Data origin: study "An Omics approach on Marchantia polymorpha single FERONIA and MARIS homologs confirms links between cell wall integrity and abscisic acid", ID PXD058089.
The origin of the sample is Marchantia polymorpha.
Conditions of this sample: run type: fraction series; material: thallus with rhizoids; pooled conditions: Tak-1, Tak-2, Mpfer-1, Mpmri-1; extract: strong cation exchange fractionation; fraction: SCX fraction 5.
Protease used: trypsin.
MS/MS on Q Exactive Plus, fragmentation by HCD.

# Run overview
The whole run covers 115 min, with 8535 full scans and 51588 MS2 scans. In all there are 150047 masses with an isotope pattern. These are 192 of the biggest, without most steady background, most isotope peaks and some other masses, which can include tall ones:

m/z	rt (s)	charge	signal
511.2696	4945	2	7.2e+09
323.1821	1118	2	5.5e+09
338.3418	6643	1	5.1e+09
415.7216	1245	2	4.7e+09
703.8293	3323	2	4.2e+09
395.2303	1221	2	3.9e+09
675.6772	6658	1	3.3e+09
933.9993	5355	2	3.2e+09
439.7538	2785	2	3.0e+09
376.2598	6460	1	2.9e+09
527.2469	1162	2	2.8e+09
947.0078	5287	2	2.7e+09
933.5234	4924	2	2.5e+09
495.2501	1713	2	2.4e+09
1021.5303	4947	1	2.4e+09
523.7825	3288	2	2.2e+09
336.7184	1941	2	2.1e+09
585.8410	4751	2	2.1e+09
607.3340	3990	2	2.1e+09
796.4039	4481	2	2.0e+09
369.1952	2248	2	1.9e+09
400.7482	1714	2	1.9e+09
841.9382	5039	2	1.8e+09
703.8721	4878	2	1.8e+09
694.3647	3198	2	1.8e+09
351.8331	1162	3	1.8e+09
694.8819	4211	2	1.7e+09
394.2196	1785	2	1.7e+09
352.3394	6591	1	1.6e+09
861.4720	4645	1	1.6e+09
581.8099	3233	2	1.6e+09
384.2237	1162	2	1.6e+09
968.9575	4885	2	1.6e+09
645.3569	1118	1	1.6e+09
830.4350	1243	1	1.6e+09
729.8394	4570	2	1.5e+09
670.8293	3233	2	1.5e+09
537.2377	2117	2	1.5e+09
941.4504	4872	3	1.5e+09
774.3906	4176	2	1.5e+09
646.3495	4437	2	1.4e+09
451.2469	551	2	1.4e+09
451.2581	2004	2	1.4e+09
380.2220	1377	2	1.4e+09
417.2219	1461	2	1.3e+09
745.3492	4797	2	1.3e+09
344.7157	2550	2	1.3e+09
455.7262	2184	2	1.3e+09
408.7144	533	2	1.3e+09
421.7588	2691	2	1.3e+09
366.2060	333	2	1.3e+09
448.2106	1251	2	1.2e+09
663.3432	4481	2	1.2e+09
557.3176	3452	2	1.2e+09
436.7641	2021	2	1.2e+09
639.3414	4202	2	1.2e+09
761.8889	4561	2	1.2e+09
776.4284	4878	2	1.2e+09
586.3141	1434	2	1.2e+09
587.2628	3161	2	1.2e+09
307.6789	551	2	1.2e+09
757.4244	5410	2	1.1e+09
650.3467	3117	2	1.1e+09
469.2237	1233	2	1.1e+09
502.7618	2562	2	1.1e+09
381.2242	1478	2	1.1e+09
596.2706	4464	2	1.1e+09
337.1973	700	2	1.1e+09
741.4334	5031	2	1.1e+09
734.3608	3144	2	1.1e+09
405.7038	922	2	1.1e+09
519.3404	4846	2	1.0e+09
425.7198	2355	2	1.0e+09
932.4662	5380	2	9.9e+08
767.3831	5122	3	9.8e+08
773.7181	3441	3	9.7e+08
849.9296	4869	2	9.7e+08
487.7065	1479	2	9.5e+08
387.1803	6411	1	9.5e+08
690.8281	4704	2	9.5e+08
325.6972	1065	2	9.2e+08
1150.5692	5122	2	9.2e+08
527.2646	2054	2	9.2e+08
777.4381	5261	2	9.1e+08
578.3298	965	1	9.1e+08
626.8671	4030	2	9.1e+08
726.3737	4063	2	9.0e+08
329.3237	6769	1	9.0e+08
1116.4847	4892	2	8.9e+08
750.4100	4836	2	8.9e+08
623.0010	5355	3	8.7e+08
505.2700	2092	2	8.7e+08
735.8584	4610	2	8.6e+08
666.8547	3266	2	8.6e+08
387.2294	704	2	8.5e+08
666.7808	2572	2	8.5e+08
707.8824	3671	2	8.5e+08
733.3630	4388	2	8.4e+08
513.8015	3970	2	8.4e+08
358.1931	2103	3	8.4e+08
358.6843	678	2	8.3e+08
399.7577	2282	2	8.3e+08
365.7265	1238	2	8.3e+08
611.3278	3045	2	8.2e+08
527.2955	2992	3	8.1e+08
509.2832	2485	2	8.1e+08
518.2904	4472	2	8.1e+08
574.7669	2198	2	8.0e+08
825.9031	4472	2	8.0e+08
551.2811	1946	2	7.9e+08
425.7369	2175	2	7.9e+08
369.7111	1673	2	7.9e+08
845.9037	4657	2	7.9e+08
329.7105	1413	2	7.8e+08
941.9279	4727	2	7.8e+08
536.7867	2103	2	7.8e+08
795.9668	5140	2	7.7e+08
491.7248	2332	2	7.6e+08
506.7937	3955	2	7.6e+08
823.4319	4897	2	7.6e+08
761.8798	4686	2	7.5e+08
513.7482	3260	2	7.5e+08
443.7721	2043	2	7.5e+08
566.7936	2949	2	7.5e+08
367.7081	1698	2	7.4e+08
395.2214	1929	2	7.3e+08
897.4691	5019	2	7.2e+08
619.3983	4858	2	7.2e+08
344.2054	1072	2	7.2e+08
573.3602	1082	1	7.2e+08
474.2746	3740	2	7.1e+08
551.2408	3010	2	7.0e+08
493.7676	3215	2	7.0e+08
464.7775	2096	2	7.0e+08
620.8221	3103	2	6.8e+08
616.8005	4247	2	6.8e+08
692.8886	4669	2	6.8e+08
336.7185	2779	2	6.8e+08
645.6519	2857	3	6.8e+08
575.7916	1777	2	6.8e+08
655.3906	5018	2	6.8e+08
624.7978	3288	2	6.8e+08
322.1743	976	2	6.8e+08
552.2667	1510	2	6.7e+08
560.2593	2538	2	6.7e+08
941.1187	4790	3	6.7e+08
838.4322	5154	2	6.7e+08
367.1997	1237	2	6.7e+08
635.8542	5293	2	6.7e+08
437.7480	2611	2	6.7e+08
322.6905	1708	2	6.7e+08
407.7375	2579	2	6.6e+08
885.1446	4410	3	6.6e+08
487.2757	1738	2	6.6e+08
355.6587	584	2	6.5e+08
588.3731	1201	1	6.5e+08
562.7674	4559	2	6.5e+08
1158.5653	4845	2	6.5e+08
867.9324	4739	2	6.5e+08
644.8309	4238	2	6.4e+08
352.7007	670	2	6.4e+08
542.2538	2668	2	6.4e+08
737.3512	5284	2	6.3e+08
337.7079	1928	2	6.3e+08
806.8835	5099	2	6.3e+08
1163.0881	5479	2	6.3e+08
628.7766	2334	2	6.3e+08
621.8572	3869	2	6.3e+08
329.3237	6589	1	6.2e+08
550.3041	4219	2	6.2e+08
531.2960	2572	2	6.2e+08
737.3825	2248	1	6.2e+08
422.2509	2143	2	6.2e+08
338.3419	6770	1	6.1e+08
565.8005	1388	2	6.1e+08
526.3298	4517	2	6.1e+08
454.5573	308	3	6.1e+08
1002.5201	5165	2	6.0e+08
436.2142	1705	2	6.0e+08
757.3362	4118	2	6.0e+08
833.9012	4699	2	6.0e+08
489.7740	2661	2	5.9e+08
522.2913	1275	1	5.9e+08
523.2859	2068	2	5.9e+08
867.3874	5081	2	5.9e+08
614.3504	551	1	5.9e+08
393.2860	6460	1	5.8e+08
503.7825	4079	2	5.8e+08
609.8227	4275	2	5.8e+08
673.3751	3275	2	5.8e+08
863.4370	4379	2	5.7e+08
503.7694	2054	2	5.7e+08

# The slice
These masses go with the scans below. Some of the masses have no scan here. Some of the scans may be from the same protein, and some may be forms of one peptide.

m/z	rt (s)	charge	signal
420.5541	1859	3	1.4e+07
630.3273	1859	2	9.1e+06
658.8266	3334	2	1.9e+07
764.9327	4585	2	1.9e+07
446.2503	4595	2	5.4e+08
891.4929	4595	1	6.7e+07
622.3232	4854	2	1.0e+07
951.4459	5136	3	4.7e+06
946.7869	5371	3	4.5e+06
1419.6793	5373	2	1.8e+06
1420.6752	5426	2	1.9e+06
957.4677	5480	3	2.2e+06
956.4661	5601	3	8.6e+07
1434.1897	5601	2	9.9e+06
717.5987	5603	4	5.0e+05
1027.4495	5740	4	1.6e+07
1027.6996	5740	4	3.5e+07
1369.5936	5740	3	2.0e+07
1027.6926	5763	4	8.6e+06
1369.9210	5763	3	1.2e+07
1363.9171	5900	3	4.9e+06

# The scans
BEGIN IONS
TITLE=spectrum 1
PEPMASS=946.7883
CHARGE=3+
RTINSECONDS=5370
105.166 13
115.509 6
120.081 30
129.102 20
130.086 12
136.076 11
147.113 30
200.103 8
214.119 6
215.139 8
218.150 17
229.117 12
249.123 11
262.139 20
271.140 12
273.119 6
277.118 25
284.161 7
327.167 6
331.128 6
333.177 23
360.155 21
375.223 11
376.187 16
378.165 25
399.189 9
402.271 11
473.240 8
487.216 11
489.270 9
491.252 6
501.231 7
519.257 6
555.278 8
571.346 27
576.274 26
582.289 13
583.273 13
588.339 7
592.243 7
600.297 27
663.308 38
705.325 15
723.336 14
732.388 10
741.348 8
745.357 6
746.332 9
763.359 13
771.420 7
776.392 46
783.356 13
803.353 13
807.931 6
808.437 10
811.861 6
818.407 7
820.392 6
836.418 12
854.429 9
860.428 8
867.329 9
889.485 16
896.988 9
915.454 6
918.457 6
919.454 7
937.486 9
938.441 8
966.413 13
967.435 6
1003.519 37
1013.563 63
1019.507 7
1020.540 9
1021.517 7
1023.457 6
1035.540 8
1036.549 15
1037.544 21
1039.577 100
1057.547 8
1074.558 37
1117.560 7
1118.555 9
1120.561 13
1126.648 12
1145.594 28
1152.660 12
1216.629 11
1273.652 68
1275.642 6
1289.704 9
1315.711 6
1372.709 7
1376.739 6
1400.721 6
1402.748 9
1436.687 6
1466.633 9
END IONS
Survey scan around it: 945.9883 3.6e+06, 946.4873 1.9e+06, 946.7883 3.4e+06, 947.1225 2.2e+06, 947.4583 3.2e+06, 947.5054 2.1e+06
Best candidate: LDTNGVYGSTQSENVGAAANILSGWADK (very strong)
Source protein: Uncharacterized protein (Mp_3g13570, A0AAF6B0F9)
Fragment assignments: 147.113 [y1] | 262.139 [y2] | 333.177 [y3] | 519.257 [y4] | 576.274 [y5] | 663.308 [y6] | 776.392 [y7] | 889.485 [y8] | 1003.519 [y9] | 1074.558 [y10] | 1145.594 [y11] | 1216.629 [y12] | 1273.652 [y13] | 1372.709 [y14] | 229.117 [b2] | 501.231 [b5] | 600.297 [b6] | 763.359 [b7] | 820.392 [b8] | 1466.633 [b14] | 129.102 [y1-H2O] | 130.086 [y1-NH3] | 582.289 [b6-H2O] | 583.273 [b6-NH3] | 745.357 [b7-H2O] | 746.332 [b7-NH3] | 803.353 [b8-NH3] | 200.103 [int(GAA)] | 214.119 [int(AAA)] | 271.140 [int(NGV)] | 273.119 [int(TNG)] | 136.076 [imm. Y]
Likely interfering peptide: FETLSYLPPLSQDALAK, 2+, precursor 947.00. Ions: 218.150 [y2] | 277.118 [b2] | 378.165 [b3] | 402.271 [y4] | 491.252 [b4] | 732.388 [y7] | 741.348 [b6] | 854.429 [b7] | 1039.577 [y10] | 1152.660 [y11] | 1402.748 [y13]

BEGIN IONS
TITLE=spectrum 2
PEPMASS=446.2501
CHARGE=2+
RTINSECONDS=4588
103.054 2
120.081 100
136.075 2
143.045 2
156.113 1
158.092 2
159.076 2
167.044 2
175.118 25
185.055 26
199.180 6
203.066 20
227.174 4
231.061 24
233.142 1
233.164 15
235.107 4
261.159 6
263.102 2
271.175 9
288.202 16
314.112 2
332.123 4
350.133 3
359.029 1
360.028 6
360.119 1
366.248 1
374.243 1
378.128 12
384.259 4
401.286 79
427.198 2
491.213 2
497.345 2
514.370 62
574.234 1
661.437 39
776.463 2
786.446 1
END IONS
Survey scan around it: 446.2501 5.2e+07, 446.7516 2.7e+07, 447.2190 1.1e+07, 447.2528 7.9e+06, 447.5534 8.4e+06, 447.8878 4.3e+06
Best candidate: DDFIIIR (very strong)
Source protein: Uncharacterized protein (Mp_3g13570, A0AAF6B0F9)
Fragment assignments: 175.118 [y1] | 288.202 [y2] | 401.286 [y3] | 514.370 [y4] | 661.437 [y5] | 776.463 [y6] | 231.061 [b2] | 378.128 [b3] | 491.213 [b4] | 158.092 [y1-NH3] | 271.175 [y2-NH3] | 384.259 [y3-NH3] | 497.345 [y4-NH3] | 360.119 [b3-H2O] | 203.066 [a2] | 350.133 [a3] | 199.180 [int(II-CO)] | 227.174 [int(II)] | 233.164 [int(FI-CO)] | 235.107 [int(DF-CO)] | 261.159 [int(FI)] | 263.102 [int(DF)] | 374.243 [int(FII)] | 120.081 [imm. F]

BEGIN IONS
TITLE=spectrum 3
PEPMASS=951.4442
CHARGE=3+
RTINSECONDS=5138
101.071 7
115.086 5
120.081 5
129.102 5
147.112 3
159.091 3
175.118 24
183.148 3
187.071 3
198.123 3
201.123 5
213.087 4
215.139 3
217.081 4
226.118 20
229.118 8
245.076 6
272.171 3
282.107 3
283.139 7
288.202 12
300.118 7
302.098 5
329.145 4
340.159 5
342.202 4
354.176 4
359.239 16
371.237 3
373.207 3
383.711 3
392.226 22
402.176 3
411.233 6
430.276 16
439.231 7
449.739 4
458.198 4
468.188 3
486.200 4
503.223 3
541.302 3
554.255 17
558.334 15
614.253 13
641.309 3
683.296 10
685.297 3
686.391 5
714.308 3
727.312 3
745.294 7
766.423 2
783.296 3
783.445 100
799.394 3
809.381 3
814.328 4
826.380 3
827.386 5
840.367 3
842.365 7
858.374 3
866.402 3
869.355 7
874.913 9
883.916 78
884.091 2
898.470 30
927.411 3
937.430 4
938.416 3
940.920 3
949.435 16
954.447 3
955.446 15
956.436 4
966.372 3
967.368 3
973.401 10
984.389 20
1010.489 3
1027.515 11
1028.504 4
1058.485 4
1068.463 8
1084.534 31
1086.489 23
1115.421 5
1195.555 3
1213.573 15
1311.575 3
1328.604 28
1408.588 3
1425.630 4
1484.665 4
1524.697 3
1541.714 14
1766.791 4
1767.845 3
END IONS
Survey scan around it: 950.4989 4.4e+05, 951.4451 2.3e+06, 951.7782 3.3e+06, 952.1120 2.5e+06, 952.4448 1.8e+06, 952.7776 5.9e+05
Best candidate: LDLPDSWQMPQGGVDEGEDPQQAAIR (very strong)
Source protein: Nudix hydrolase domain-containing protein (AXG93_4003s1270, A0A176WBJ9)
Fragment assignments: 175.118 [y1] | 288.202 [y2] | 359.239 [y3] | 430.276 [y4] | 558.334 [y5] | 686.391 [y6] | 783.445 [y7] | 392.226 [y7^2] | 898.470 [y8] | 449.739 [y8^2] | 1027.515 [y9] | 1084.534 [y10] | 1213.573 [y11] | 1328.604 [y12] | 1541.714 [y15] | 883.916 [y17^2] | 949.435 [y18^2] | 229.118 [b2] | 342.202 [b3] | 641.309 [b6] | 827.386 [b7] | 955.446 [b8] | 1086.489 [b9] | 1425.630 [b13] | 1524.697 [b14] | 541.302 [y5-NH3] | 766.423 [y7-NH3] | 383.711 [y7-NH3^2] | 1010.489 [y9-NH3] | 1311.575 [y12-NH3] | 826.380 [y16-H2O^2] | 874.913 [y17-H2O^2] | 940.920 [y18-NH3^2] | 809.381 [b7-H2O] | 937.430 [b8-H2O] | 938.416 [b8-NH3] | 201.123 [a2] | 799.394 [a7] | 187.071 [int(EG)] | 198.123 [int(PQ-CO)] | 213.087 [int(PD)] | 217.081 [int(DE-CO)] | 226.118 [int(PQ)] | 245.076 [int(DE)] | 282.107 [int(PDS-H2O)] | 283.139 [int(PQG)] | 300.118 [int(PDS)] | 302.098 [int(DEG)] | 329.145 [int(GGVD)] | 340.159 [int(PQGG)] | 354.176 [int(PQQ)] | 402.176 [int(SWQ)] | 439.231 [int(PQGGV)] | 486.200 [int(PDSW)] | 554.255 [int(PQGGVD)] | 614.253 [int(PDSWQ)] | 745.294 [int(PDSWQM)] | 101.071 [imm. Q] | 159.091 [imm. W]

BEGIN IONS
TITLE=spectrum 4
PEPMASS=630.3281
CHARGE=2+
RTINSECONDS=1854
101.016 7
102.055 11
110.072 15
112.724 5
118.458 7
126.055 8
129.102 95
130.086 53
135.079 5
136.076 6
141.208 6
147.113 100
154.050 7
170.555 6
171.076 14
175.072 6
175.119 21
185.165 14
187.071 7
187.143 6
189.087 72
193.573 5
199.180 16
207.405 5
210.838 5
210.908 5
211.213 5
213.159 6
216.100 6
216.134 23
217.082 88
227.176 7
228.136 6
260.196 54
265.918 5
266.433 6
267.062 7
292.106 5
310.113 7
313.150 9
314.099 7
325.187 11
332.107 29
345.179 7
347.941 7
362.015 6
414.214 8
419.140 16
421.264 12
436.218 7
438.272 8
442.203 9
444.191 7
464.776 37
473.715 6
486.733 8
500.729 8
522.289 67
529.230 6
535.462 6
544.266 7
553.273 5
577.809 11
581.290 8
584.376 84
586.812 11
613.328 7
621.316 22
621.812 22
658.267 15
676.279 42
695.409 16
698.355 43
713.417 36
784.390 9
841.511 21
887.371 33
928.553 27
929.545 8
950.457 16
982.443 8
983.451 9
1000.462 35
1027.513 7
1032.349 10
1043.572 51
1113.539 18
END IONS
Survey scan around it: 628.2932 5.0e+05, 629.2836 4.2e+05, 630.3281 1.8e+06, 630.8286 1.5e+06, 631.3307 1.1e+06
Best candidate: SEDSKEPNLLK (very strong)
Source protein: Prephenate/arogenate dehydrogenase domain-containing protein (AXG93_4324s1360, A0A176W000)
Fragment assignments: 147.113 [y1] | 260.196 [y2] | 584.376 [y5] | 713.417 [y6] | 841.511 [y7] | 421.264 [y7^2] | 928.553 [y8] | 464.776 [y8^2] | 1043.572 [y9] | 522.289 [y9^2] | 586.812 [y10^2] | 217.082 [b2] | 332.107 [b3] | 419.140 [b4] | 676.279 [b6] | 887.371 [b8] | 444.191 [b8^2] | 1000.462 [b9] | 500.729 [b9^2] | 1113.539 [b10] | 129.102 [y1-H2O] | 130.086 [y1-NH3] | 695.409 [y6-H2O] | 577.809 [y10-H2O^2] | 314.099 [b3-H2O] | 529.230 [b5-H2O] | 658.267 [b6-H2O] | 982.443 [b9-H2O] | 189.087 [a2] | 621.316 [precursor-H2O^2] | 621.812 [precursor-NH3^2] | 199.180 [int(LL-CO)] | 216.134 [int(SK)] | 227.176 [int(LL)] | 228.136 [int(NL)] | 325.187 [int(PNL)] | 345.179 [int(SKE)] | 438.272 [int(PNLL)] | 102.055 [imm. E] | 983.451 [b9-H2O isotope]

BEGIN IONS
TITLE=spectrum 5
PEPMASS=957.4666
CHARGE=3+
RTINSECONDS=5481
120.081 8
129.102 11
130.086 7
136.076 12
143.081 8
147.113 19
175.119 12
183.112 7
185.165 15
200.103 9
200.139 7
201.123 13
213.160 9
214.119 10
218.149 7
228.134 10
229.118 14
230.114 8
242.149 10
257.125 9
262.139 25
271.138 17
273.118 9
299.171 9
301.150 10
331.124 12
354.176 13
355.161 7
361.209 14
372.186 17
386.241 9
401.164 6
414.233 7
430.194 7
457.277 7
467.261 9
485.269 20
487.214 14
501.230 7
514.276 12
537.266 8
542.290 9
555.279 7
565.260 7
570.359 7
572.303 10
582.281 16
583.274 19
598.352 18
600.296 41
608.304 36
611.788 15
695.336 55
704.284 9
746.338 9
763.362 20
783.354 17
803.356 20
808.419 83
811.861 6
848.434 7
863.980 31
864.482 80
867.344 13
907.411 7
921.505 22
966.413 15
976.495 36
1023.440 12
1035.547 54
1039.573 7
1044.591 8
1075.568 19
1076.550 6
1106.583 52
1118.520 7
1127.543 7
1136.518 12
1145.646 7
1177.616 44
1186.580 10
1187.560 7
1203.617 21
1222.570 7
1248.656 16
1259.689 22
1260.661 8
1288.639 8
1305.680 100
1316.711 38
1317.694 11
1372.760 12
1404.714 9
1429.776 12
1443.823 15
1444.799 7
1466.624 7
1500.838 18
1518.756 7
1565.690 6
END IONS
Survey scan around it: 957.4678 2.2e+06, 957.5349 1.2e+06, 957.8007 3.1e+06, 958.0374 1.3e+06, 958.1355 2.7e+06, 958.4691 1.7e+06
Best candidate: LDTNGVYGSTQSENVGAAANILSGW(kyn)VDK (strong)
Source protein: a variant or close relative of Uncharacterized protein (Mp_3g13570, A0AAF6B0F9)
Fragment assignments: 147.113 [y1] | 262.139 [y2] | 361.209 [y3] | 608.304 [y5] | 695.336 [y6] | 808.419 [y7] | 921.505 [y8] | 1035.547 [y9] | 1106.583 [y10] | 1177.616 [y11] | 1248.656 [y12] | 1305.680 [y13] | 229.118 [b2] | 501.230 [b5] | 600.296 [b6] | 763.362 [b7] | 907.411 [b9] | 1136.518 [b11] | 1466.624 [b14] | 1565.690 [b15] | 129.102 [y1-H2O] | 130.086 [y1-NH3] | 1288.639 [y13-NH3] | 1127.543 [y22-NH3^2] | 582.281 [b6-H2O] | 583.274 [b6-NH3] | 746.338 [b7-NH3] | 803.356 [b8-NH3] | 1118.520 [b11-H2O] | 201.123 [a2] | 572.303 [a6] | 143.081 [int(AA)] | 200.103 [int(GAA)] | 200.139 [int(NI-CO)] | 214.119 [int(NV)] | 228.134 [int(NI)] | 230.114 [int(TQ)] | 257.125 [int(AAN)] | 271.138 [int(NGV)] | 273.118 [int(TNG)] | 299.171 [int(ANI)] | 331.124 [int(DTN)] | 372.186 [int(TNGV)] | 430.194 [int(SENV)] | 136.076 [imm. Y]

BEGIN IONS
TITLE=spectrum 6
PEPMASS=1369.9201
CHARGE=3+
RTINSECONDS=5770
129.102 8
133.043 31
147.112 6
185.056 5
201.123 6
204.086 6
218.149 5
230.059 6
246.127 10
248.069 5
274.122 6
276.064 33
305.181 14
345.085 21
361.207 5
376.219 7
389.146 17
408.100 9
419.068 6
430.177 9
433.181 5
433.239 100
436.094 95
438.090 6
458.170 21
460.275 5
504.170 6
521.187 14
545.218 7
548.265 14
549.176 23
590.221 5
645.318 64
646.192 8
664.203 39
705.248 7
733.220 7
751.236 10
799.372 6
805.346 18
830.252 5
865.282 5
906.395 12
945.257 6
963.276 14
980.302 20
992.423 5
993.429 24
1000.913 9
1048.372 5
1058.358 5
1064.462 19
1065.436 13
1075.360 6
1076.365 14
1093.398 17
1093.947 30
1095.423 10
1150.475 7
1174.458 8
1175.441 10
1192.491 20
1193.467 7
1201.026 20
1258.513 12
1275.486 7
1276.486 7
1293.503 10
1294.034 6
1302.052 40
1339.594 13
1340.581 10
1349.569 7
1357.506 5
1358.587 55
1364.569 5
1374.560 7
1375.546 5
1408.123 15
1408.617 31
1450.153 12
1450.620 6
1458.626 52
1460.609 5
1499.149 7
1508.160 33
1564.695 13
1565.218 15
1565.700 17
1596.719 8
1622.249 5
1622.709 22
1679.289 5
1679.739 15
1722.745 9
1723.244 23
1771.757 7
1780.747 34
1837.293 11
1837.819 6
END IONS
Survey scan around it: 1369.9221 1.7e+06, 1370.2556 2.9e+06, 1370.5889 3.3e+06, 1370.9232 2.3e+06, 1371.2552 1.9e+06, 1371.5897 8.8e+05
Best candidate: C(cam)DC(cam)LDSNDIVTVLSDTIGEC(cam)EDKEFQASTC(cam)PN(deam)GASAK (very strong)
Source protein: Uncharacterized protein (Mp_3g13570, A0AAF6B0F9)
Fragment assignments: 147.112 [y1] | 218.149 [y2] | 305.181 [y3] | 376.219 [y4] | 433.239 [y5] | 548.265 [y6] | 645.318 [y7] | 805.346 [y8] | 906.395 [y9] | 993.429 [y10] | 1064.462 [y11] | 1339.594 [y13] | 1596.719 [y15] | 1000.913 [y18^2] | 1065.436 [y19^2] | 1093.947 [y20^2] | 1150.475 [y21^2] | 1201.026 [y22^2] | 1258.513 [y23^2] | 1302.052 [y24^2] | 1358.587 [y25^2] | 1408.123 [y26^2] | 1508.160 [y28^2] | 1564.695 [y29^2] | 1622.249 [y30^2] | 1722.745 [y32^2] | 276.064 [b2] | 436.094 [b3] | 549.176 [b4] | 664.203 [b5] | 751.236 [b6] | 865.282 [b7] | 980.302 [b8] | 1093.398 [b9] | 1293.503 [b11] | 1458.626 [b25^2] | 1780.747 [b31^2] | 129.102 [y1-H2O] | 201.123 [y2-NH3] | 1450.620 [y14-H2O] | 1192.491 [y22-NH3^2] | 1349.569 [y25-H2O^2] | 1450.153 [y27-NH3^2] | 1499.149 [y28-H2O^2] | 646.192 [b5-H2O] | 733.220 [b6-H2O] | 963.276 [b8-NH3] | 1076.365 [b9-NH3] | 1174.458 [b10-H2O] | 1175.441 [b10-NH3] | 1275.486 [b11-H2O] | 1276.486 [b11-NH3] | 1374.560 [b12-H2O] | 1375.546 [b12-NH3] | 1771.757 [b31-H2O^2] | 133.043 [a1] | 248.069 [a2] | 408.100 [a3] | 521.187 [a4] | 246.127 [int(C(cam)L-CO)] | 274.122 [int(C(cam)L)] | 389.146 [int(DC(cam)L)] | 1408.617 [y26^2 isotope] | 1723.244 [y32^2 isotope]

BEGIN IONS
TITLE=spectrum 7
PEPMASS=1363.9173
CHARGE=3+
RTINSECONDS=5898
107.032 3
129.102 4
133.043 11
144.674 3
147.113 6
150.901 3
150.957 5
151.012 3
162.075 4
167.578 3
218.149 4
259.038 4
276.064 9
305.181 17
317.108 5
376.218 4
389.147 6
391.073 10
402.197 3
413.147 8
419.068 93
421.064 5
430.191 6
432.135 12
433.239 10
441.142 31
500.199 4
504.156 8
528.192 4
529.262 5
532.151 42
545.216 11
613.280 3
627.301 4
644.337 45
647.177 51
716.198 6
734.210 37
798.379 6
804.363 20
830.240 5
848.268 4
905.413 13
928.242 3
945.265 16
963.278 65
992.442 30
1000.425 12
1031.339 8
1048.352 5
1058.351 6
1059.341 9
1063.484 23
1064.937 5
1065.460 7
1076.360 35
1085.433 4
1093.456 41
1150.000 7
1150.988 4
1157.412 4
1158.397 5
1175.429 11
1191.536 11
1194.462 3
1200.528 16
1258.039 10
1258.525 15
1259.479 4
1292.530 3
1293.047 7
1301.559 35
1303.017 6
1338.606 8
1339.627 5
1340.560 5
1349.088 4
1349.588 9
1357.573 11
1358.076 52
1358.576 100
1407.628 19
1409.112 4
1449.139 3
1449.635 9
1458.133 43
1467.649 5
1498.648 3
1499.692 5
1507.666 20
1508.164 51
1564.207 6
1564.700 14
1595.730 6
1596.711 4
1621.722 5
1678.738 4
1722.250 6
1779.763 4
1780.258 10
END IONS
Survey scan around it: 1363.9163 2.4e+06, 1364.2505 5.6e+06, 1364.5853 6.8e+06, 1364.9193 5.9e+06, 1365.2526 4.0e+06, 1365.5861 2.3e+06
Best candidate: no confident match

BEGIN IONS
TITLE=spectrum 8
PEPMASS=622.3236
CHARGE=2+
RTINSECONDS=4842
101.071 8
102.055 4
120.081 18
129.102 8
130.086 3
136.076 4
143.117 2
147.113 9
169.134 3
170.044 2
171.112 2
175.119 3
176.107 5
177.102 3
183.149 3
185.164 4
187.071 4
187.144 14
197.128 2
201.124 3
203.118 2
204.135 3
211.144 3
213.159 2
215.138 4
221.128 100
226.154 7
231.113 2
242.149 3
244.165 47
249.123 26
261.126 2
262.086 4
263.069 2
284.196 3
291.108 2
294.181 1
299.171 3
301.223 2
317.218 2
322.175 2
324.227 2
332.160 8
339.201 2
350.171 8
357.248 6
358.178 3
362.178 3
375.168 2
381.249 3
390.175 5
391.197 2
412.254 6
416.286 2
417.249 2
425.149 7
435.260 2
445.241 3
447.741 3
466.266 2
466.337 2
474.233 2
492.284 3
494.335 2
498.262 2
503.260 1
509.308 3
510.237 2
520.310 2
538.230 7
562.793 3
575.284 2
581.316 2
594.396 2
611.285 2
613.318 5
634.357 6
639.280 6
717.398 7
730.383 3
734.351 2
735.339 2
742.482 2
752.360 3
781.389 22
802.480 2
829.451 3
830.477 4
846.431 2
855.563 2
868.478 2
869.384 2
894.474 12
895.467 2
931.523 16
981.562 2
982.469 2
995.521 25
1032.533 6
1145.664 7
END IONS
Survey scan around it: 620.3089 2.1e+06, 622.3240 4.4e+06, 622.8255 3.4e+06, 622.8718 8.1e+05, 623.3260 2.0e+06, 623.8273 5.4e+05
Best candidate: TFTIM(ox)NYLPK (very strong)
Source protein: Uncharacterized protein (Mp_3g13570, A0AAF6B0F9)
Fragment assignments: 147.113 [y1] | 244.165 [y2] | 357.248 [y3] | 520.310 [y4] | 634.357 [y5] | 781.389 [y6] | 391.197 [y6^2] | 894.474 [y7] | 447.741 [y7^2] | 995.521 [y8] | 498.262 [y8^2] | 249.123 [b2] | 350.171 [b3] | 129.102 [y1-H2O] | 130.086 [y1-NH3] | 226.154 [y2-H2O] | 830.477 [y7-CH4SO] | 931.523 [y8-CH4SO] | 466.266 [y8-CH4SO^2] | 562.793 [y9-H2O^2] | 231.113 [b2-H2O] | 332.160 [b3-H2O] | 445.241 [b4-H2O] | 869.384 [b7-H2O] | 982.469 [b8-H2O] | 221.128 [a2] | 322.175 [a3] | 613.318 [precursor-H2O^2] | 183.149 [int(LP-CO)] | 187.144 [int(TI-CO)] | 197.128 [int(TI-H2O)] | 211.144 [int(LP)] | 215.138 [int(TI)] | 261.126 [int(IM(ox))] | 262.086 [int(M(ox)N)] | 375.168 [int(IM(ox)N)] | 425.149 [int(M(ox)NY)] | 538.230 [int(IM(ox)NY)] | 120.081 [imm. F] | 136.076 [imm. Y]

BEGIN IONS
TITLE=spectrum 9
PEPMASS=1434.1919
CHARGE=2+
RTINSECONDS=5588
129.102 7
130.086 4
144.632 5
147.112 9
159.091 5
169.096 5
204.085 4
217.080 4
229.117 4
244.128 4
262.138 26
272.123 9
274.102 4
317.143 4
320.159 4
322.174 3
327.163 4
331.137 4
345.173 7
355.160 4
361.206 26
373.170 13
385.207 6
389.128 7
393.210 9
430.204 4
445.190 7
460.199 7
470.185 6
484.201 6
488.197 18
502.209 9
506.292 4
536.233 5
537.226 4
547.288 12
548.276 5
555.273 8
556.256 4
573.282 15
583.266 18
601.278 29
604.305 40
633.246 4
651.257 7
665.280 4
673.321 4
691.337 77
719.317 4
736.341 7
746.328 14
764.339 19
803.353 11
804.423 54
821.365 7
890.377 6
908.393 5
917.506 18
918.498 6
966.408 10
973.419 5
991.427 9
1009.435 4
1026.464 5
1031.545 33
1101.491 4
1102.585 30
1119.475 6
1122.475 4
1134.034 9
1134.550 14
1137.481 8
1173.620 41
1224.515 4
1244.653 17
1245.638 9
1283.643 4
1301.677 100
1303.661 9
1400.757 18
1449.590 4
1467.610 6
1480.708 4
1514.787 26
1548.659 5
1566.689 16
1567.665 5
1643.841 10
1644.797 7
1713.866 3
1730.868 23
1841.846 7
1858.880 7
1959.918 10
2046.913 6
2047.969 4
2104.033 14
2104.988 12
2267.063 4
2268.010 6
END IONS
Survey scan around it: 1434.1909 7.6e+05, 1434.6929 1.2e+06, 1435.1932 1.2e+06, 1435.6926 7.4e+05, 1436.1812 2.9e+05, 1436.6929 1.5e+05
Against scan 5, the neutral mass is about 3.01 Da lighter. The peaks in common include scan 5's b2, y1, y2 and y3.
Best candidate: LDTN(deam)GVYGSTQSENVGAAANILSGWVDK (very strong)
Source protein: a variant or close relative of Uncharacterized protein (Mp_3g13570, A0AAF6B0F9)
Fragment assignments: 147.112 [y1] | 262.138 [y2] | 361.206 [y3] | 547.288 [y4] | 604.305 [y5] | 691.337 [y6] | 804.423 [y7] | 917.506 [y8] | 1031.545 [y9] | 1102.585 [y10] | 1173.620 [y11] | 1244.653 [y12] | 1301.677 [y13] | 1400.757 [y14] | 1514.787 [y15] | 1643.841 [y16] | 1730.868 [y17] | 2104.033 [y21] | 2267.063 [y22] | 1134.034 [y22^2] | 229.117 [b2] | 445.190 [b4] | 502.209 [b5] | 601.278 [b6] | 764.339 [b7] | 821.365 [b8] | 908.393 [b9] | 1009.435 [b10] | 1137.481 [b11] | 1224.515 [b12] | 1467.610 [b14] | 1566.689 [b15] | 129.102 [y1-H2O] | 130.086 [y1-NH3] | 244.128 [y2-H2O] | 673.321 [y6-H2O] | 484.201 [b5-H2O] | 583.266 [b6-H2O] | 746.328 [b7-H2O] | 803.353 [b8-H2O] | 890.377 [b9-H2O] | 991.427 [b10-H2O] | 1119.475 [b11-H2O] | 1449.590 [b14-H2O] | 1548.659 [b15-H2O] | 2046.913 [b21-NH3] | 573.282 [a6] | 217.080 [int(DT)] | 272.123 [int(N(deam)GV)] | 274.102 [int(TN(deam)G)] | 317.143 [int(STQ)] | 320.159 [int(GVY)] | 331.137 [int(SGW)] | 373.170 [int(TN(deam)GV)] | 389.128 [int(DTN(deam)G)] | 430.204 [int(SGWV)] | 159.091 [imm. W]

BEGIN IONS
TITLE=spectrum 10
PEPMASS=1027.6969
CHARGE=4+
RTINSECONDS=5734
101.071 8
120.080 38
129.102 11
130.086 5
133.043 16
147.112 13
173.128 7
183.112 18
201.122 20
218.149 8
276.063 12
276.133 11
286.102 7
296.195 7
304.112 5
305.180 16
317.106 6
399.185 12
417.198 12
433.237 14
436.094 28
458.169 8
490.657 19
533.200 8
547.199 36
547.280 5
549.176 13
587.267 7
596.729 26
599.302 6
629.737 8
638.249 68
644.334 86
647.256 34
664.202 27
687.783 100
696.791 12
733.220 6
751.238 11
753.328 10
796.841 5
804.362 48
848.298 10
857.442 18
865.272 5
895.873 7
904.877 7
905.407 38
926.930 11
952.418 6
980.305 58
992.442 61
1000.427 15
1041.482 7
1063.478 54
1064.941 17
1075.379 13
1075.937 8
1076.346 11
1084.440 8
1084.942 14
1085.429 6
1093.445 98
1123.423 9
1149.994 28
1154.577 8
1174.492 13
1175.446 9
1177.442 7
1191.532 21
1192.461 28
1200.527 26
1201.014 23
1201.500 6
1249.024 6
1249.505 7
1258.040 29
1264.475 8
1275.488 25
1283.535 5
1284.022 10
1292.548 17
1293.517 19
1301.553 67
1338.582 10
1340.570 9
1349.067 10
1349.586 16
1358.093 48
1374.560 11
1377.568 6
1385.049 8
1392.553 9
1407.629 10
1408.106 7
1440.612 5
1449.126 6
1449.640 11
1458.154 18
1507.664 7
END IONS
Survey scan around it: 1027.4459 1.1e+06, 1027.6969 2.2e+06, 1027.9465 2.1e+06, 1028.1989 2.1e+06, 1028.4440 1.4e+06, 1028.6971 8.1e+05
Best candidate: C(cam)DC(cam)LDSNDIVTVLSDTIGEC(cam)EDKEFQASTC(cam)PNGASAK as its M+1 isotope (very strong)
Source protein: Uncharacterized protein (Mp_3g13570, A0AAF6B0F9)
Fragment assignments: 147.112 [y1] | 218.149 [y2] | 305.180 [y3] | 433.237 [y5] | 547.280 [y6] | 644.334 [y7] | 804.362 [y8] | 905.407 [y9] | 992.442 [y10] | 1063.478 [y11] | 1191.532 [y12] | 1338.582 [y13] | 1000.427 [y18^2] | 1064.941 [y19^2] | 1093.445 [y20^2] | 1149.994 [y21^2] | 1200.527 [y22^2] | 1258.040 [y23^2] | 1301.553 [y24^2] | 1358.093 [y25^2] | 1407.629 [y26^2] | 1458.154 [y27^2] | 1507.664 [y28^2] | 276.063 [b2] | 436.094 [b3] | 549.176 [b4] | 664.202 [b5] | 751.238 [b6] | 865.272 [b7] | 980.305 [b8] | 1192.461 [b10] | 1293.517 [b11] | 1392.553 [b12] | 129.102 [y1-H2O] | 130.086 [y1-NH3] | 201.122 [y2-NH3] | 1174.492 [y12-NH3] | 587.267 [y12-H2O^2] | 1449.640 [y14-H2O] | 1084.440 [y20-H2O^2] | 1084.942 [y20-NH3^2] | 1249.024 [y23-H2O^2] | 1249.505 [y23-NH3^2] | 1292.548 [y24-H2O^2] | 1349.067 [y25-H2O^2] | 1349.586 [y25-NH3^2] | 1449.126 [y27-H2O^2] | 733.220 [b6-H2O] | 1075.379 [b9-H2O] | 1076.346 [b9-NH3] | 1175.446 [b10-NH3] | 1275.488 [b11-H2O] | 1374.560 [b12-H2O] | 133.043 [a1] | 276.133 [int(FQ)] | 286.102 [int(SDT-H2O)] | 304.112 [int(SDT)] | 317.106 [int(DSN)] | 417.198 [int(LSDT)] | 533.200 [int(C(cam)EDK)] | 101.071 [imm. Q] | 120.080 [imm. F]

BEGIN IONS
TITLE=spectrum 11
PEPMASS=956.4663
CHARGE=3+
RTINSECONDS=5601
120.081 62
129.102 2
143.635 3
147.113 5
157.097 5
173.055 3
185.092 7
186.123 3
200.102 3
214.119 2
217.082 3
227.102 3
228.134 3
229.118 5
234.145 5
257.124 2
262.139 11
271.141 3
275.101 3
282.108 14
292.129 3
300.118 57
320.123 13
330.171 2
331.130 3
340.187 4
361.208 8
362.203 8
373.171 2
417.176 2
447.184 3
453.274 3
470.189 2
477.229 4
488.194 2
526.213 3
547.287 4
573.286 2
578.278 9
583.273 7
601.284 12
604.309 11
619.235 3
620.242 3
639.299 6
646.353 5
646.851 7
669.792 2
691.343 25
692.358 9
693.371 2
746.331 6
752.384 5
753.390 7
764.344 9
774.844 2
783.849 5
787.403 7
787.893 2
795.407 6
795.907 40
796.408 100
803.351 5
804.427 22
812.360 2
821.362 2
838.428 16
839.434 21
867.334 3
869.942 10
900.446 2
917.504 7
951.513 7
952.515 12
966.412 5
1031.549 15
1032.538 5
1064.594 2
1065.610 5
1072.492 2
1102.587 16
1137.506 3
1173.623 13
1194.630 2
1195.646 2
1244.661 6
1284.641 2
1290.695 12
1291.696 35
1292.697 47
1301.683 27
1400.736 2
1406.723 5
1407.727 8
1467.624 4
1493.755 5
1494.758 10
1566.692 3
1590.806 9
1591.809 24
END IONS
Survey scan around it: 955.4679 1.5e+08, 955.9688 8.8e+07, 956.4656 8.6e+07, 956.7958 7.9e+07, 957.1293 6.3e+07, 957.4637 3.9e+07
The same neutral mass as scan 9, at another charge and at about the same time. Recurring here: that scan's y7, y8, y9, y10, y11, y12, y13 and y14.
Best candidate: LDTN(deam)GVYGSTQSENVGAAANILSGWVDK (strong)
Source protein: a variant or close relative of Uncharacterized protein (Mp_3g13570, A0AAF6B0F9)
Fragment assignments: 147.113 [y1] | 262.139 [y2] | 361.208 [y3] | 547.287 [y4] | 604.309 [y5] | 691.343 [y6] | 804.427 [y7] | 917.504 [y8] | 1031.549 [y9] | 1102.587 [y10] | 1173.623 [y11] | 1244.661 [y12] | 1301.683 [y13] | 1400.736 [y14] | 229.118 [b2] | 601.284 [b6] | 764.344 [b7] | 821.362 [b8] | 1137.506 [b11] | 1467.624 [b14] | 1566.692 [b15] | 129.102 [y1-H2O] | 787.403 [y7-NH3] | 692.358 [y14-NH3^2] | 583.273 [b6-H2O] | 746.331 [b7-H2O] | 803.351 [b8-H2O] | 573.286 [a6] | 200.102 [int(GAA)] | 214.119 [int(AAA)] | 228.134 [int(VGA)] | 257.124 [int(AAN)] | 271.141 [int(NVG)] | 373.171 [int(TN(deam)GV)]

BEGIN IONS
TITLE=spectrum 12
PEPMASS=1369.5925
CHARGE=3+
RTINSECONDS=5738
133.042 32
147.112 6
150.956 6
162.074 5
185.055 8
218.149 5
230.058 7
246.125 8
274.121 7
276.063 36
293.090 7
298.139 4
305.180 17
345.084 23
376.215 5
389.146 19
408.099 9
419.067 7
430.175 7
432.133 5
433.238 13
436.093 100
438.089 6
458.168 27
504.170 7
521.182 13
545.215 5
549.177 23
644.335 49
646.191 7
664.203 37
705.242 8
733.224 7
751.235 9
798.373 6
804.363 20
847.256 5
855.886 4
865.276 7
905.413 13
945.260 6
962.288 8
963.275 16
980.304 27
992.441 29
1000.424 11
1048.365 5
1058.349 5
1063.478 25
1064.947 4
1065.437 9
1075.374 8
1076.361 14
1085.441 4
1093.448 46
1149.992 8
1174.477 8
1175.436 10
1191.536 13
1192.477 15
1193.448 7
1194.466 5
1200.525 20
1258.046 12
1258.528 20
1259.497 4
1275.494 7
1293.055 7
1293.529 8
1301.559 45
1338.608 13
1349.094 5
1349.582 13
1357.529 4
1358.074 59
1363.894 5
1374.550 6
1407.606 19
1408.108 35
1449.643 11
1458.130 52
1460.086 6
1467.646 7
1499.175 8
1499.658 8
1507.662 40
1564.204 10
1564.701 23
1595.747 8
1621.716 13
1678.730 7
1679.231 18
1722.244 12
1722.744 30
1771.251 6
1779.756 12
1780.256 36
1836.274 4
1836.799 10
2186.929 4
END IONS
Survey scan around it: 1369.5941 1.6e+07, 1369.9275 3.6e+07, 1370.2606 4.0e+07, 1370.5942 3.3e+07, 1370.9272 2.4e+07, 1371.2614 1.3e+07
Relative to scan 6, this peptide measures about 0.98 Da lighter. Shared peaks include that scan's b6, b7, b8, y1, y2, y3, y4 and y5. Moved by the same mass: scan 6's y7 to 644.335, y8 to 804.363, y9 to 905.413, y10 to 992.441, y11 to 1063.478.
Best candidate: C(cam)DC(cam)LDSNDIVTVLSDTIGEC(cam)EDKEFQASTC(cam)PNGASAK (very strong)
Source protein: Uncharacterized protein (Mp_3g13570, A0AAF6B0F9)
Fragment assignments: 147.112 [y1] | 218.149 [y2] | 305.180 [y3] | 376.215 [y4] | 433.238 [y5] | 644.335 [y7] | 804.363 [y8] | 905.413 [y9] | 992.441 [y10] | 1063.478 [y11] | 1191.536 [y12] | 1338.608 [y13] | 1467.646 [y14] | 1595.747 [y15] | 798.373 [y15^2] | 855.886 [y16^2] | 1000.424 [y18^2] | 1064.947 [y19^2] | 1093.448 [y20^2] | 1149.992 [y21^2] | 1200.525 [y22^2] | 1258.046 [y23^2] | 1301.559 [y24^2] | 1358.074 [y25^2] | 1407.606 [y26^2] | 1458.130 [y27^2] | 1507.662 [y28^2] | 1564.204 [y29^2] | 1621.716 [y30^2] | 276.063 [b2] | 436.093 [b3] | 549.177 [b4] | 664.203 [b5] | 751.235 [b6] | 865.276 [b7] | 980.304 [b8] | 1449.643 [y14-H2O] | 1349.094 [y25-H2O^2] | 1349.582 [y25-NH3^2] | 1499.175 [y28-NH3^2] | 1771.251 [y33-NH3^2] | 646.191 [b5-H2O] | 733.224 [b6-H2O] | 847.256 [b7-H2O] | 962.288 [b8-H2O] | 963.275 [b8-NH3] | 1075.374 [b9-H2O] | 1076.361 [b9-NH3] | 1175.436 [b10-NH3] | 1275.494 [b11-H2O] | 1374.550 [b12-H2O] | 133.042 [a1] | 408.099 [a3] | 521.182 [a4] | 1363.894 [precursor-NH3^3] | 246.125 [int(C(cam)L-CO)] | 274.121 [int(C(cam)L)] | 389.146 [int(DC(cam)L)] | 432.133 [int(DSND)] | 504.170 [int(DC(cam)LD)] | 1408.108 [y26^2 isotope] | 1564.701 [y29^2 isotope]

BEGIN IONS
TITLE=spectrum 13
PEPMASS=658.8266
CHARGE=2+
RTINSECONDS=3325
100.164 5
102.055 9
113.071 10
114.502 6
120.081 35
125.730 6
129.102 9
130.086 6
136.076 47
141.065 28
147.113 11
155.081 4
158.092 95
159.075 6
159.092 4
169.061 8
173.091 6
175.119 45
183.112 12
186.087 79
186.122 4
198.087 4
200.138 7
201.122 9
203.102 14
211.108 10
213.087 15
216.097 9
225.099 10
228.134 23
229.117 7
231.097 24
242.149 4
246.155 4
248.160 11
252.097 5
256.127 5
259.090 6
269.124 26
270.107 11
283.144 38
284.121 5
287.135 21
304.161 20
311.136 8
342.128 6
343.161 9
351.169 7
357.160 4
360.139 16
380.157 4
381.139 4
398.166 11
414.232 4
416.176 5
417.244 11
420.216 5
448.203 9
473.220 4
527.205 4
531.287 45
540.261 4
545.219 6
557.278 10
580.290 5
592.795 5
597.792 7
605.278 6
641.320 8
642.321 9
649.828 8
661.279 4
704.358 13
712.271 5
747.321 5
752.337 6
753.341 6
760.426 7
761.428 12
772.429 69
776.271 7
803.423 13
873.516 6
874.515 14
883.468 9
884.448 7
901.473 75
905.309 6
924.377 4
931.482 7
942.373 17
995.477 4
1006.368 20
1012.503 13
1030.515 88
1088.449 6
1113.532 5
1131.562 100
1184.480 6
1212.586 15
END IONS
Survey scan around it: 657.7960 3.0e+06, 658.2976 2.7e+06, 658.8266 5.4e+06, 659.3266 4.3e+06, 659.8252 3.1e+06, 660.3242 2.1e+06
Best candidate: NATEELQNLER (very strong)
Source protein: Prephenate/arogenate dehydrogenase domain-containing protein (AXG93_4324s1360, A0A176W000)
Fragment assignments: 175.119 [y1] | 304.161 [y2] | 417.244 [y3] | 531.287 [y4] | 772.429 [y6] | 901.473 [y7] | 1030.515 [y8] | 1131.562 [y9] | 186.087 [b2] | 287.135 [b3] | 416.176 [b4] | 545.219 [b5] | 642.321 [y5-NH3] | 883.468 [y7-H2O] | 884.448 [y7-NH3] | 1012.503 [y8-H2O] | 557.278 [y9-H2O^2] | 592.795 [y10-H2O^2] | 169.061 [b2-NH3] | 269.124 [b3-H2O] | 270.107 [b3-NH3] | 398.166 [b4-H2O] | 527.205 [b5-H2O] | 995.477 [b9-H2O] | 158.092 [a2] | 155.081 [int(AT-H2O)] | 173.091 [int(AT)] | 200.138 [int(NL-CO)] | 203.102 [int(TE-CO)] | 213.087 [int(TE-H2O)] | 228.134 [int(NL)] | 231.097 [int(TE)] | 242.149 [int(LQ)] | 259.090 [int(EE)] | 342.128 [int(TEE-H2O)] | 360.139 [int(TEE)] | 473.220 [int(TEEL)] | 102.055 [imm. E]

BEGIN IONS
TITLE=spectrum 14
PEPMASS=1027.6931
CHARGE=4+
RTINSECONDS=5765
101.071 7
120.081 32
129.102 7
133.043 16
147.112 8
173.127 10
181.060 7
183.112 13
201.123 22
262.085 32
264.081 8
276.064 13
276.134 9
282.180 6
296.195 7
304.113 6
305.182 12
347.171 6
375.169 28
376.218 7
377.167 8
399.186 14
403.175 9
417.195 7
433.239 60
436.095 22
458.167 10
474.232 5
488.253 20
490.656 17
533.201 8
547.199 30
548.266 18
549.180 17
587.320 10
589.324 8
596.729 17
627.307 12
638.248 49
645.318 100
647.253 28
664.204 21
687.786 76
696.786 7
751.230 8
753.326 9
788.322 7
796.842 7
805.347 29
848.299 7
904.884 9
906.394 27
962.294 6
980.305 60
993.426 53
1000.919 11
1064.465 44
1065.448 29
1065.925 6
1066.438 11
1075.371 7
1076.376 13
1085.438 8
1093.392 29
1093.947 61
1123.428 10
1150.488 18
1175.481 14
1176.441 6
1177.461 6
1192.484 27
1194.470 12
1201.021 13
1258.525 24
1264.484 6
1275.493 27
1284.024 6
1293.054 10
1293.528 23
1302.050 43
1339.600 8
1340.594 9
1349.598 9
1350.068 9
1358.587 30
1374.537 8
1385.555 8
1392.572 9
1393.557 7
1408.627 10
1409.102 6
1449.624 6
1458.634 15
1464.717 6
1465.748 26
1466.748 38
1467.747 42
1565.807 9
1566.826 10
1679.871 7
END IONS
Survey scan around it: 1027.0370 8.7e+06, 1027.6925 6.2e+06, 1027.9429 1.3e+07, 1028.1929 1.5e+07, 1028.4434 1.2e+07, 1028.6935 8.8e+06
The same neutral mass as scan 6, at another charge and at about the same time. Recurring here: scan 6's y18^2, y19^2, y20^2, y21^2, y22^2, y23^2, y24^2 and y25^2.
Best candidate: C(cam)DC(cam)LDSNDIVTVLSDTIGEC(cam)EDKEFQASTC(cam)PN(deam)GASAK (very strong)
Source protein: Uncharacterized protein (Mp_3g13570, A0AAF6B0F9)
Fragment assignments: 147.112 [y1] | 305.182 [y3] | 376.218 [y4] | 433.239 [y5] | 548.266 [y6] | 645.318 [y7] | 805.347 [y8] | 403.175 [y8^2] | 906.394 [y9] | 993.426 [y10] | 1064.465 [y11] | 1339.600 [y13] | 1000.919 [y18^2] | 1065.448 [y19^2] | 1093.947 [y20^2] | 1150.488 [y21^2] | 1201.021 [y22^2] | 1258.525 [y23^2] | 1302.050 [y24^2] | 1358.587 [y25^2] | 276.064 [b2] | 436.095 [b3] | 549.180 [b4] | 664.204 [b5] | 751.230 [b6] | 980.305 [b8] | 1093.392 [b9] | 1392.572 [b12] | 129.102 [y1-H2O] | 201.123 [y2-NH3] | 627.307 [y7-H2O] | 788.322 [y8-NH3] | 1175.481 [y12-NH3] | 1085.438 [y20-NH3^2] | 1293.054 [y24-H2O^2] | 1349.598 [y25-H2O^2] | 1350.068 [y25-NH3^2] | 962.294 [b8-H2O] | 1075.371 [b9-H2O] | 1076.376 [b9-NH3] | 1275.493 [b11-H2O] | 1449.624 [b25-H2O^2] | 133.043 [a1] | 262.085 [int(TC(cam))] | 276.134 [int(FQ)] | 304.113 [int(SDT)] | 347.171 [int(FQA)] | 417.195 [int(LSDT)] | 533.201 [int(C(cam)EDK)] | 101.071 [imm. Q] | 120.081 [imm. F] | 1340.594 [y13 isotope]

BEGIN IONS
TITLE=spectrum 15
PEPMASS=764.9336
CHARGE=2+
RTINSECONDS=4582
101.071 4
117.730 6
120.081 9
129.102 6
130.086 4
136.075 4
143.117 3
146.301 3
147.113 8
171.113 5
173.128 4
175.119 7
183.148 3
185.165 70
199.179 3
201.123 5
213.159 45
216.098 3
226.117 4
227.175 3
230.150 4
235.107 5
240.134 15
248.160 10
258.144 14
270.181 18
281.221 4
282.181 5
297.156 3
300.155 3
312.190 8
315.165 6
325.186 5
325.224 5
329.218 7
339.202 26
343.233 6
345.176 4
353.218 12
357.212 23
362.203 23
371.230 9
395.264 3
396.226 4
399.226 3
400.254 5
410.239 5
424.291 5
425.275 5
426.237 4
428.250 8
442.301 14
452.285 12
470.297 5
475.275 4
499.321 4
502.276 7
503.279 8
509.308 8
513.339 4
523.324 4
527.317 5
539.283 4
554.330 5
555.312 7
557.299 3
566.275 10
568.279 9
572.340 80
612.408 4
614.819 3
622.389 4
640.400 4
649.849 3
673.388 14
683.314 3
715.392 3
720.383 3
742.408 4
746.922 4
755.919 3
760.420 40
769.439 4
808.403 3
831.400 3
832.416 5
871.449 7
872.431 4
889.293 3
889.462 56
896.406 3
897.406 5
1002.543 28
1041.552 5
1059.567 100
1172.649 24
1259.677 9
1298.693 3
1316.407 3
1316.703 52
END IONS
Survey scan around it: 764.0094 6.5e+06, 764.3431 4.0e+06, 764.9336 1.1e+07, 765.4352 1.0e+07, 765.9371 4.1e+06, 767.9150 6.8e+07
Best candidate: VLGSLGLESTPINTK (very strong)
Source protein: Prephenate/arogenate dehydrogenase domain-containing protein (AXG93_4324s1360, A0A176W000)
Fragment assignments: 147.113 [y1] | 248.160 [y2] | 362.203 [y3] | 572.340 [y5] | 673.388 [y6] | 760.420 [y7] | 889.462 [y8] | 1002.543 [y9] | 1059.567 [y10] | 1172.649 [y11] | 1259.677 [y12] | 1316.703 [y13] | 715.392 [y14^2] | 213.159 [b2] | 270.181 [b3] | 357.212 [b4] | 470.297 [b5] | 527.317 [b6] | 640.400 [b7] | 769.439 [b8] | 129.102 [y1-H2O] | 130.086 [y1-NH3] | 230.150 [y2-H2O] | 345.176 [y3-NH3] | 554.330 [y5-H2O] | 555.312 [y5-NH3] | 742.408 [y7-H2O] | 871.449 [y8-H2O] | 872.431 [y8-NH3] | 1041.552 [y10-H2O] | 1298.693 [y13-H2O] | 649.849 [y13-H2O^2] | 339.202 [b4-H2O] | 452.285 [b5-H2O] | 509.308 [b6-H2O] | 622.389 [b7-H2O] | 185.165 [a2] | 329.218 [a4] | 442.301 [a5] | 499.321 [a6] | 612.408 [a7] | 755.919 [precursor-H2O^2] | 143.117 [int(LG-CO)] | 171.113 [int(LG)] | 173.128 [int(SL-CO)] | 201.123 [int(SL)] | 216.098 [int(NT)] | 240.134 [int(LGS-H2O)] | 258.144 [int(LGS)] | 300.155 [int(GLE)] | 312.190 [int(TPI)] | 315.165 [int(GSLG)] | 325.186 [int(PIN)] | 371.230 [int(LGSL)] | 399.226 [int(STPI)] | 426.237 [int(TPIN)]

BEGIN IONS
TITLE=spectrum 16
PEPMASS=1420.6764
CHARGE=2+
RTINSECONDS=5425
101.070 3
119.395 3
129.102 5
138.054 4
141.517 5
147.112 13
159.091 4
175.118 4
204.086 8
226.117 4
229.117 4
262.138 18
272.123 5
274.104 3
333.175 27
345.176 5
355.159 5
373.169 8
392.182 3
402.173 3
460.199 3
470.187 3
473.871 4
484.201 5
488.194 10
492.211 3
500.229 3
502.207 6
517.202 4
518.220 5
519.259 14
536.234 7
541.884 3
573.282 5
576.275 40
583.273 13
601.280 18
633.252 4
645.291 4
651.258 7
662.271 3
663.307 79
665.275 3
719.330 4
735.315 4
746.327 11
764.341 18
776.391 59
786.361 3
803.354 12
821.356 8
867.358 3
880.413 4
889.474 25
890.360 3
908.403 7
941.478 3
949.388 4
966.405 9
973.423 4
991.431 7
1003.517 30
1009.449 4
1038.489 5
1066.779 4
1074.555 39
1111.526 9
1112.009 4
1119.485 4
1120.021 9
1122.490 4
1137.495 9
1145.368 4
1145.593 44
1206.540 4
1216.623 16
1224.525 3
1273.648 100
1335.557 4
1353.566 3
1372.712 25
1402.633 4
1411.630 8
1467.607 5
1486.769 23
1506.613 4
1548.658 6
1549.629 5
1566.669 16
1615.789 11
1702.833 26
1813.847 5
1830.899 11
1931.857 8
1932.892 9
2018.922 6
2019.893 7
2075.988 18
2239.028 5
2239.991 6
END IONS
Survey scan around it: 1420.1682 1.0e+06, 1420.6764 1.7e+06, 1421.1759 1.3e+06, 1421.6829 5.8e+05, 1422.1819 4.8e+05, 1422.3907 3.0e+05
Best candidate: LDTN(deam)GVYGSTQSENVGAAANILSGWADK as its M+1 isotope (strong)
Source protein: Uncharacterized protein (Mp_3g13570, A0AAF6B0F9)
Fragment assignments: 147.112 [y1] | 262.138 [y2] | 333.175 [y3] | 519.259 [y4] | 576.275 [y5] | 663.307 [y6] | 776.391 [y7] | 889.474 [y8] | 1003.517 [y9] | 1074.555 [y10] | 1145.593 [y11] | 1216.623 [y12] | 1273.648 [y13] | 1372.712 [y14] | 1486.769 [y15] | 1615.789 [y16] | 1702.833 [y17] | 1830.899 [y18] | 2075.988 [y21] | 1038.489 [y21^2] | 2239.028 [y22] | 1120.021 [y22^2] | 229.117 [b2] | 502.207 [b5] | 601.280 [b6] | 764.341 [b7] | 821.356 [b8] | 908.403 [b9] | 1009.449 [b10] | 1137.495 [b11] | 1224.525 [b12] | 1353.566 [b13] | 1467.607 [b14] | 1566.669 [b15] | 129.102 [y1-H2O] | 645.291 [y6-H2O] | 1813.847 [y18-NH3] | 1111.526 [y22-NH3^2] | 484.201 [b5-H2O] | 583.273 [b6-H2O] | 746.327 [b7-H2O] | 803.354 [b8-H2O] | 991.431 [b10-H2O] | 1119.485 [b11-H2O] | 1206.540 [b12-H2O] | 1335.557 [b13-H2O] | 1548.658 [b15-H2O] | 1549.629 [b15-NH3] | 573.282 [a6] | 1411.630 [precursor-NH3^2] | 272.123 [int(N(deam)GV)] | 274.104 [int(TN(deam)G)] | 373.169 [int(TN(deam)GV)] | 402.173 [int(SGWA)] | 101.070 [imm. Q] | 159.091 [imm. W]

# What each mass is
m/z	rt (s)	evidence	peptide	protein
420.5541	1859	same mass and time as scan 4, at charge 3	SEDSKEPNLLK	Prephenate/arogenate dehydrogenase domain-containing protein (A0A176W000)
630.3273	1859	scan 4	SEDSKEPNLLK	Prephenate/arogenate dehydrogenase domain-containing protein (A0A176W000)
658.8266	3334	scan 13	NATEELQNLER	Prephenate/arogenate dehydrogenase domain-containing protein (A0A176W000)
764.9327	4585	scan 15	VLGSLGLESTPINTK	Prephenate/arogenate dehydrogenase domain-containing protein (A0A176W000)
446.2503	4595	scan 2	DDFIIIR	Uncharacterized protein (A0AAF6B0F9)
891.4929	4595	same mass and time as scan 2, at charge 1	DDFIIIR	Uncharacterized protein (A0AAF6B0F9)
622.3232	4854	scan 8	TFTIM(ox)NYLPK	Uncharacterized protein (A0AAF6B0F9)
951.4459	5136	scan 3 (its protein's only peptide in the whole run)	LDLPDSWQMPQGGVDEGEDPQQAAIR	Nudix hydrolase domain-containing protein (A0A176WBJ9) (rests on one peptide)
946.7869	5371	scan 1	LDTNGVYGSTQSENVGAAANILSGWADK	Uncharacterized protein (A0AAF6B0F9)
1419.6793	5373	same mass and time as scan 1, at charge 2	LDTNGVYGSTQSENVGAAANILSGWADK	Uncharacterized protein (A0AAF6B0F9)
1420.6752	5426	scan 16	LDTN(deam)GVYGSTQSENVGAAANILSGWADK as its M+1 isotope	Uncharacterized protein (A0AAF6B0F9)
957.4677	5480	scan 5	LDTNGVYGSTQSENVGAAANILSGW(kyn)VDK	a variant or close relative of Uncharacterized protein (A0AAF6B0F9)
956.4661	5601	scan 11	LDTN(deam)GVYGSTQSENVGAAANILSGWVDK	a variant or close relative of Uncharacterized protein (A0AAF6B0F9)
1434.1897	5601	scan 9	LDTN(deam)GVYGSTQSENVGAAANILSGWVDK	a variant or close relative of Uncharacterized protein (A0AAF6B0F9)
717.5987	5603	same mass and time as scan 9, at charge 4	LDTN(deam)GVYGSTQSENVGAAANILSGWVDK	a variant or close relative of Uncharacterized protein (A0AAF6B0F9)
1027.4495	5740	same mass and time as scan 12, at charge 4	C(cam)DC(cam)LDSNDIVTVLSDTIGEC(cam)EDKEFQASTC(cam)PNGASAK	Uncharacterized protein (A0AAF6B0F9)
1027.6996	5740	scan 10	C(cam)DC(cam)LDSNDIVTVLSDTIGEC(cam)EDKEFQASTC(cam)PNGASAK as its M+1 isotope	Uncharacterized protein (A0AAF6B0F9)
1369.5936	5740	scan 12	C(cam)DC(cam)LDSNDIVTVLSDTIGEC(cam)EDKEFQASTC(cam)PNGASAK	Uncharacterized protein (A0AAF6B0F9)
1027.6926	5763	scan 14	C(cam)DC(cam)LDSNDIVTVLSDTIGEC(cam)EDKEFQASTC(cam)PN(deam)GASAK	Uncharacterized protein (A0AAF6B0F9)
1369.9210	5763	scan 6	C(cam)DC(cam)LDSNDIVTVLSDTIGEC(cam)EDKEFQASTC(cam)PN(deam)GASAK	Uncharacterized protein (A0AAF6B0F9)
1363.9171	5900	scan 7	unknown	-

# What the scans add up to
- Scans 1, 2, 5, 6, 8, 9, 10, 11, 12, 14 and 16: 5 peptides of Uncharacterized protein (Mp_3g13570, A0AAF6B0F9) or of its close relatives.
- Scans 4, 13 and 15: 3 peptides of Prephenate/arogenate dehydrogenase domain-containing protein (AXG93_4324s1360, A0A176W000). These scans cover residues 257-271, 319-329 and 354-364 of its 420 residues.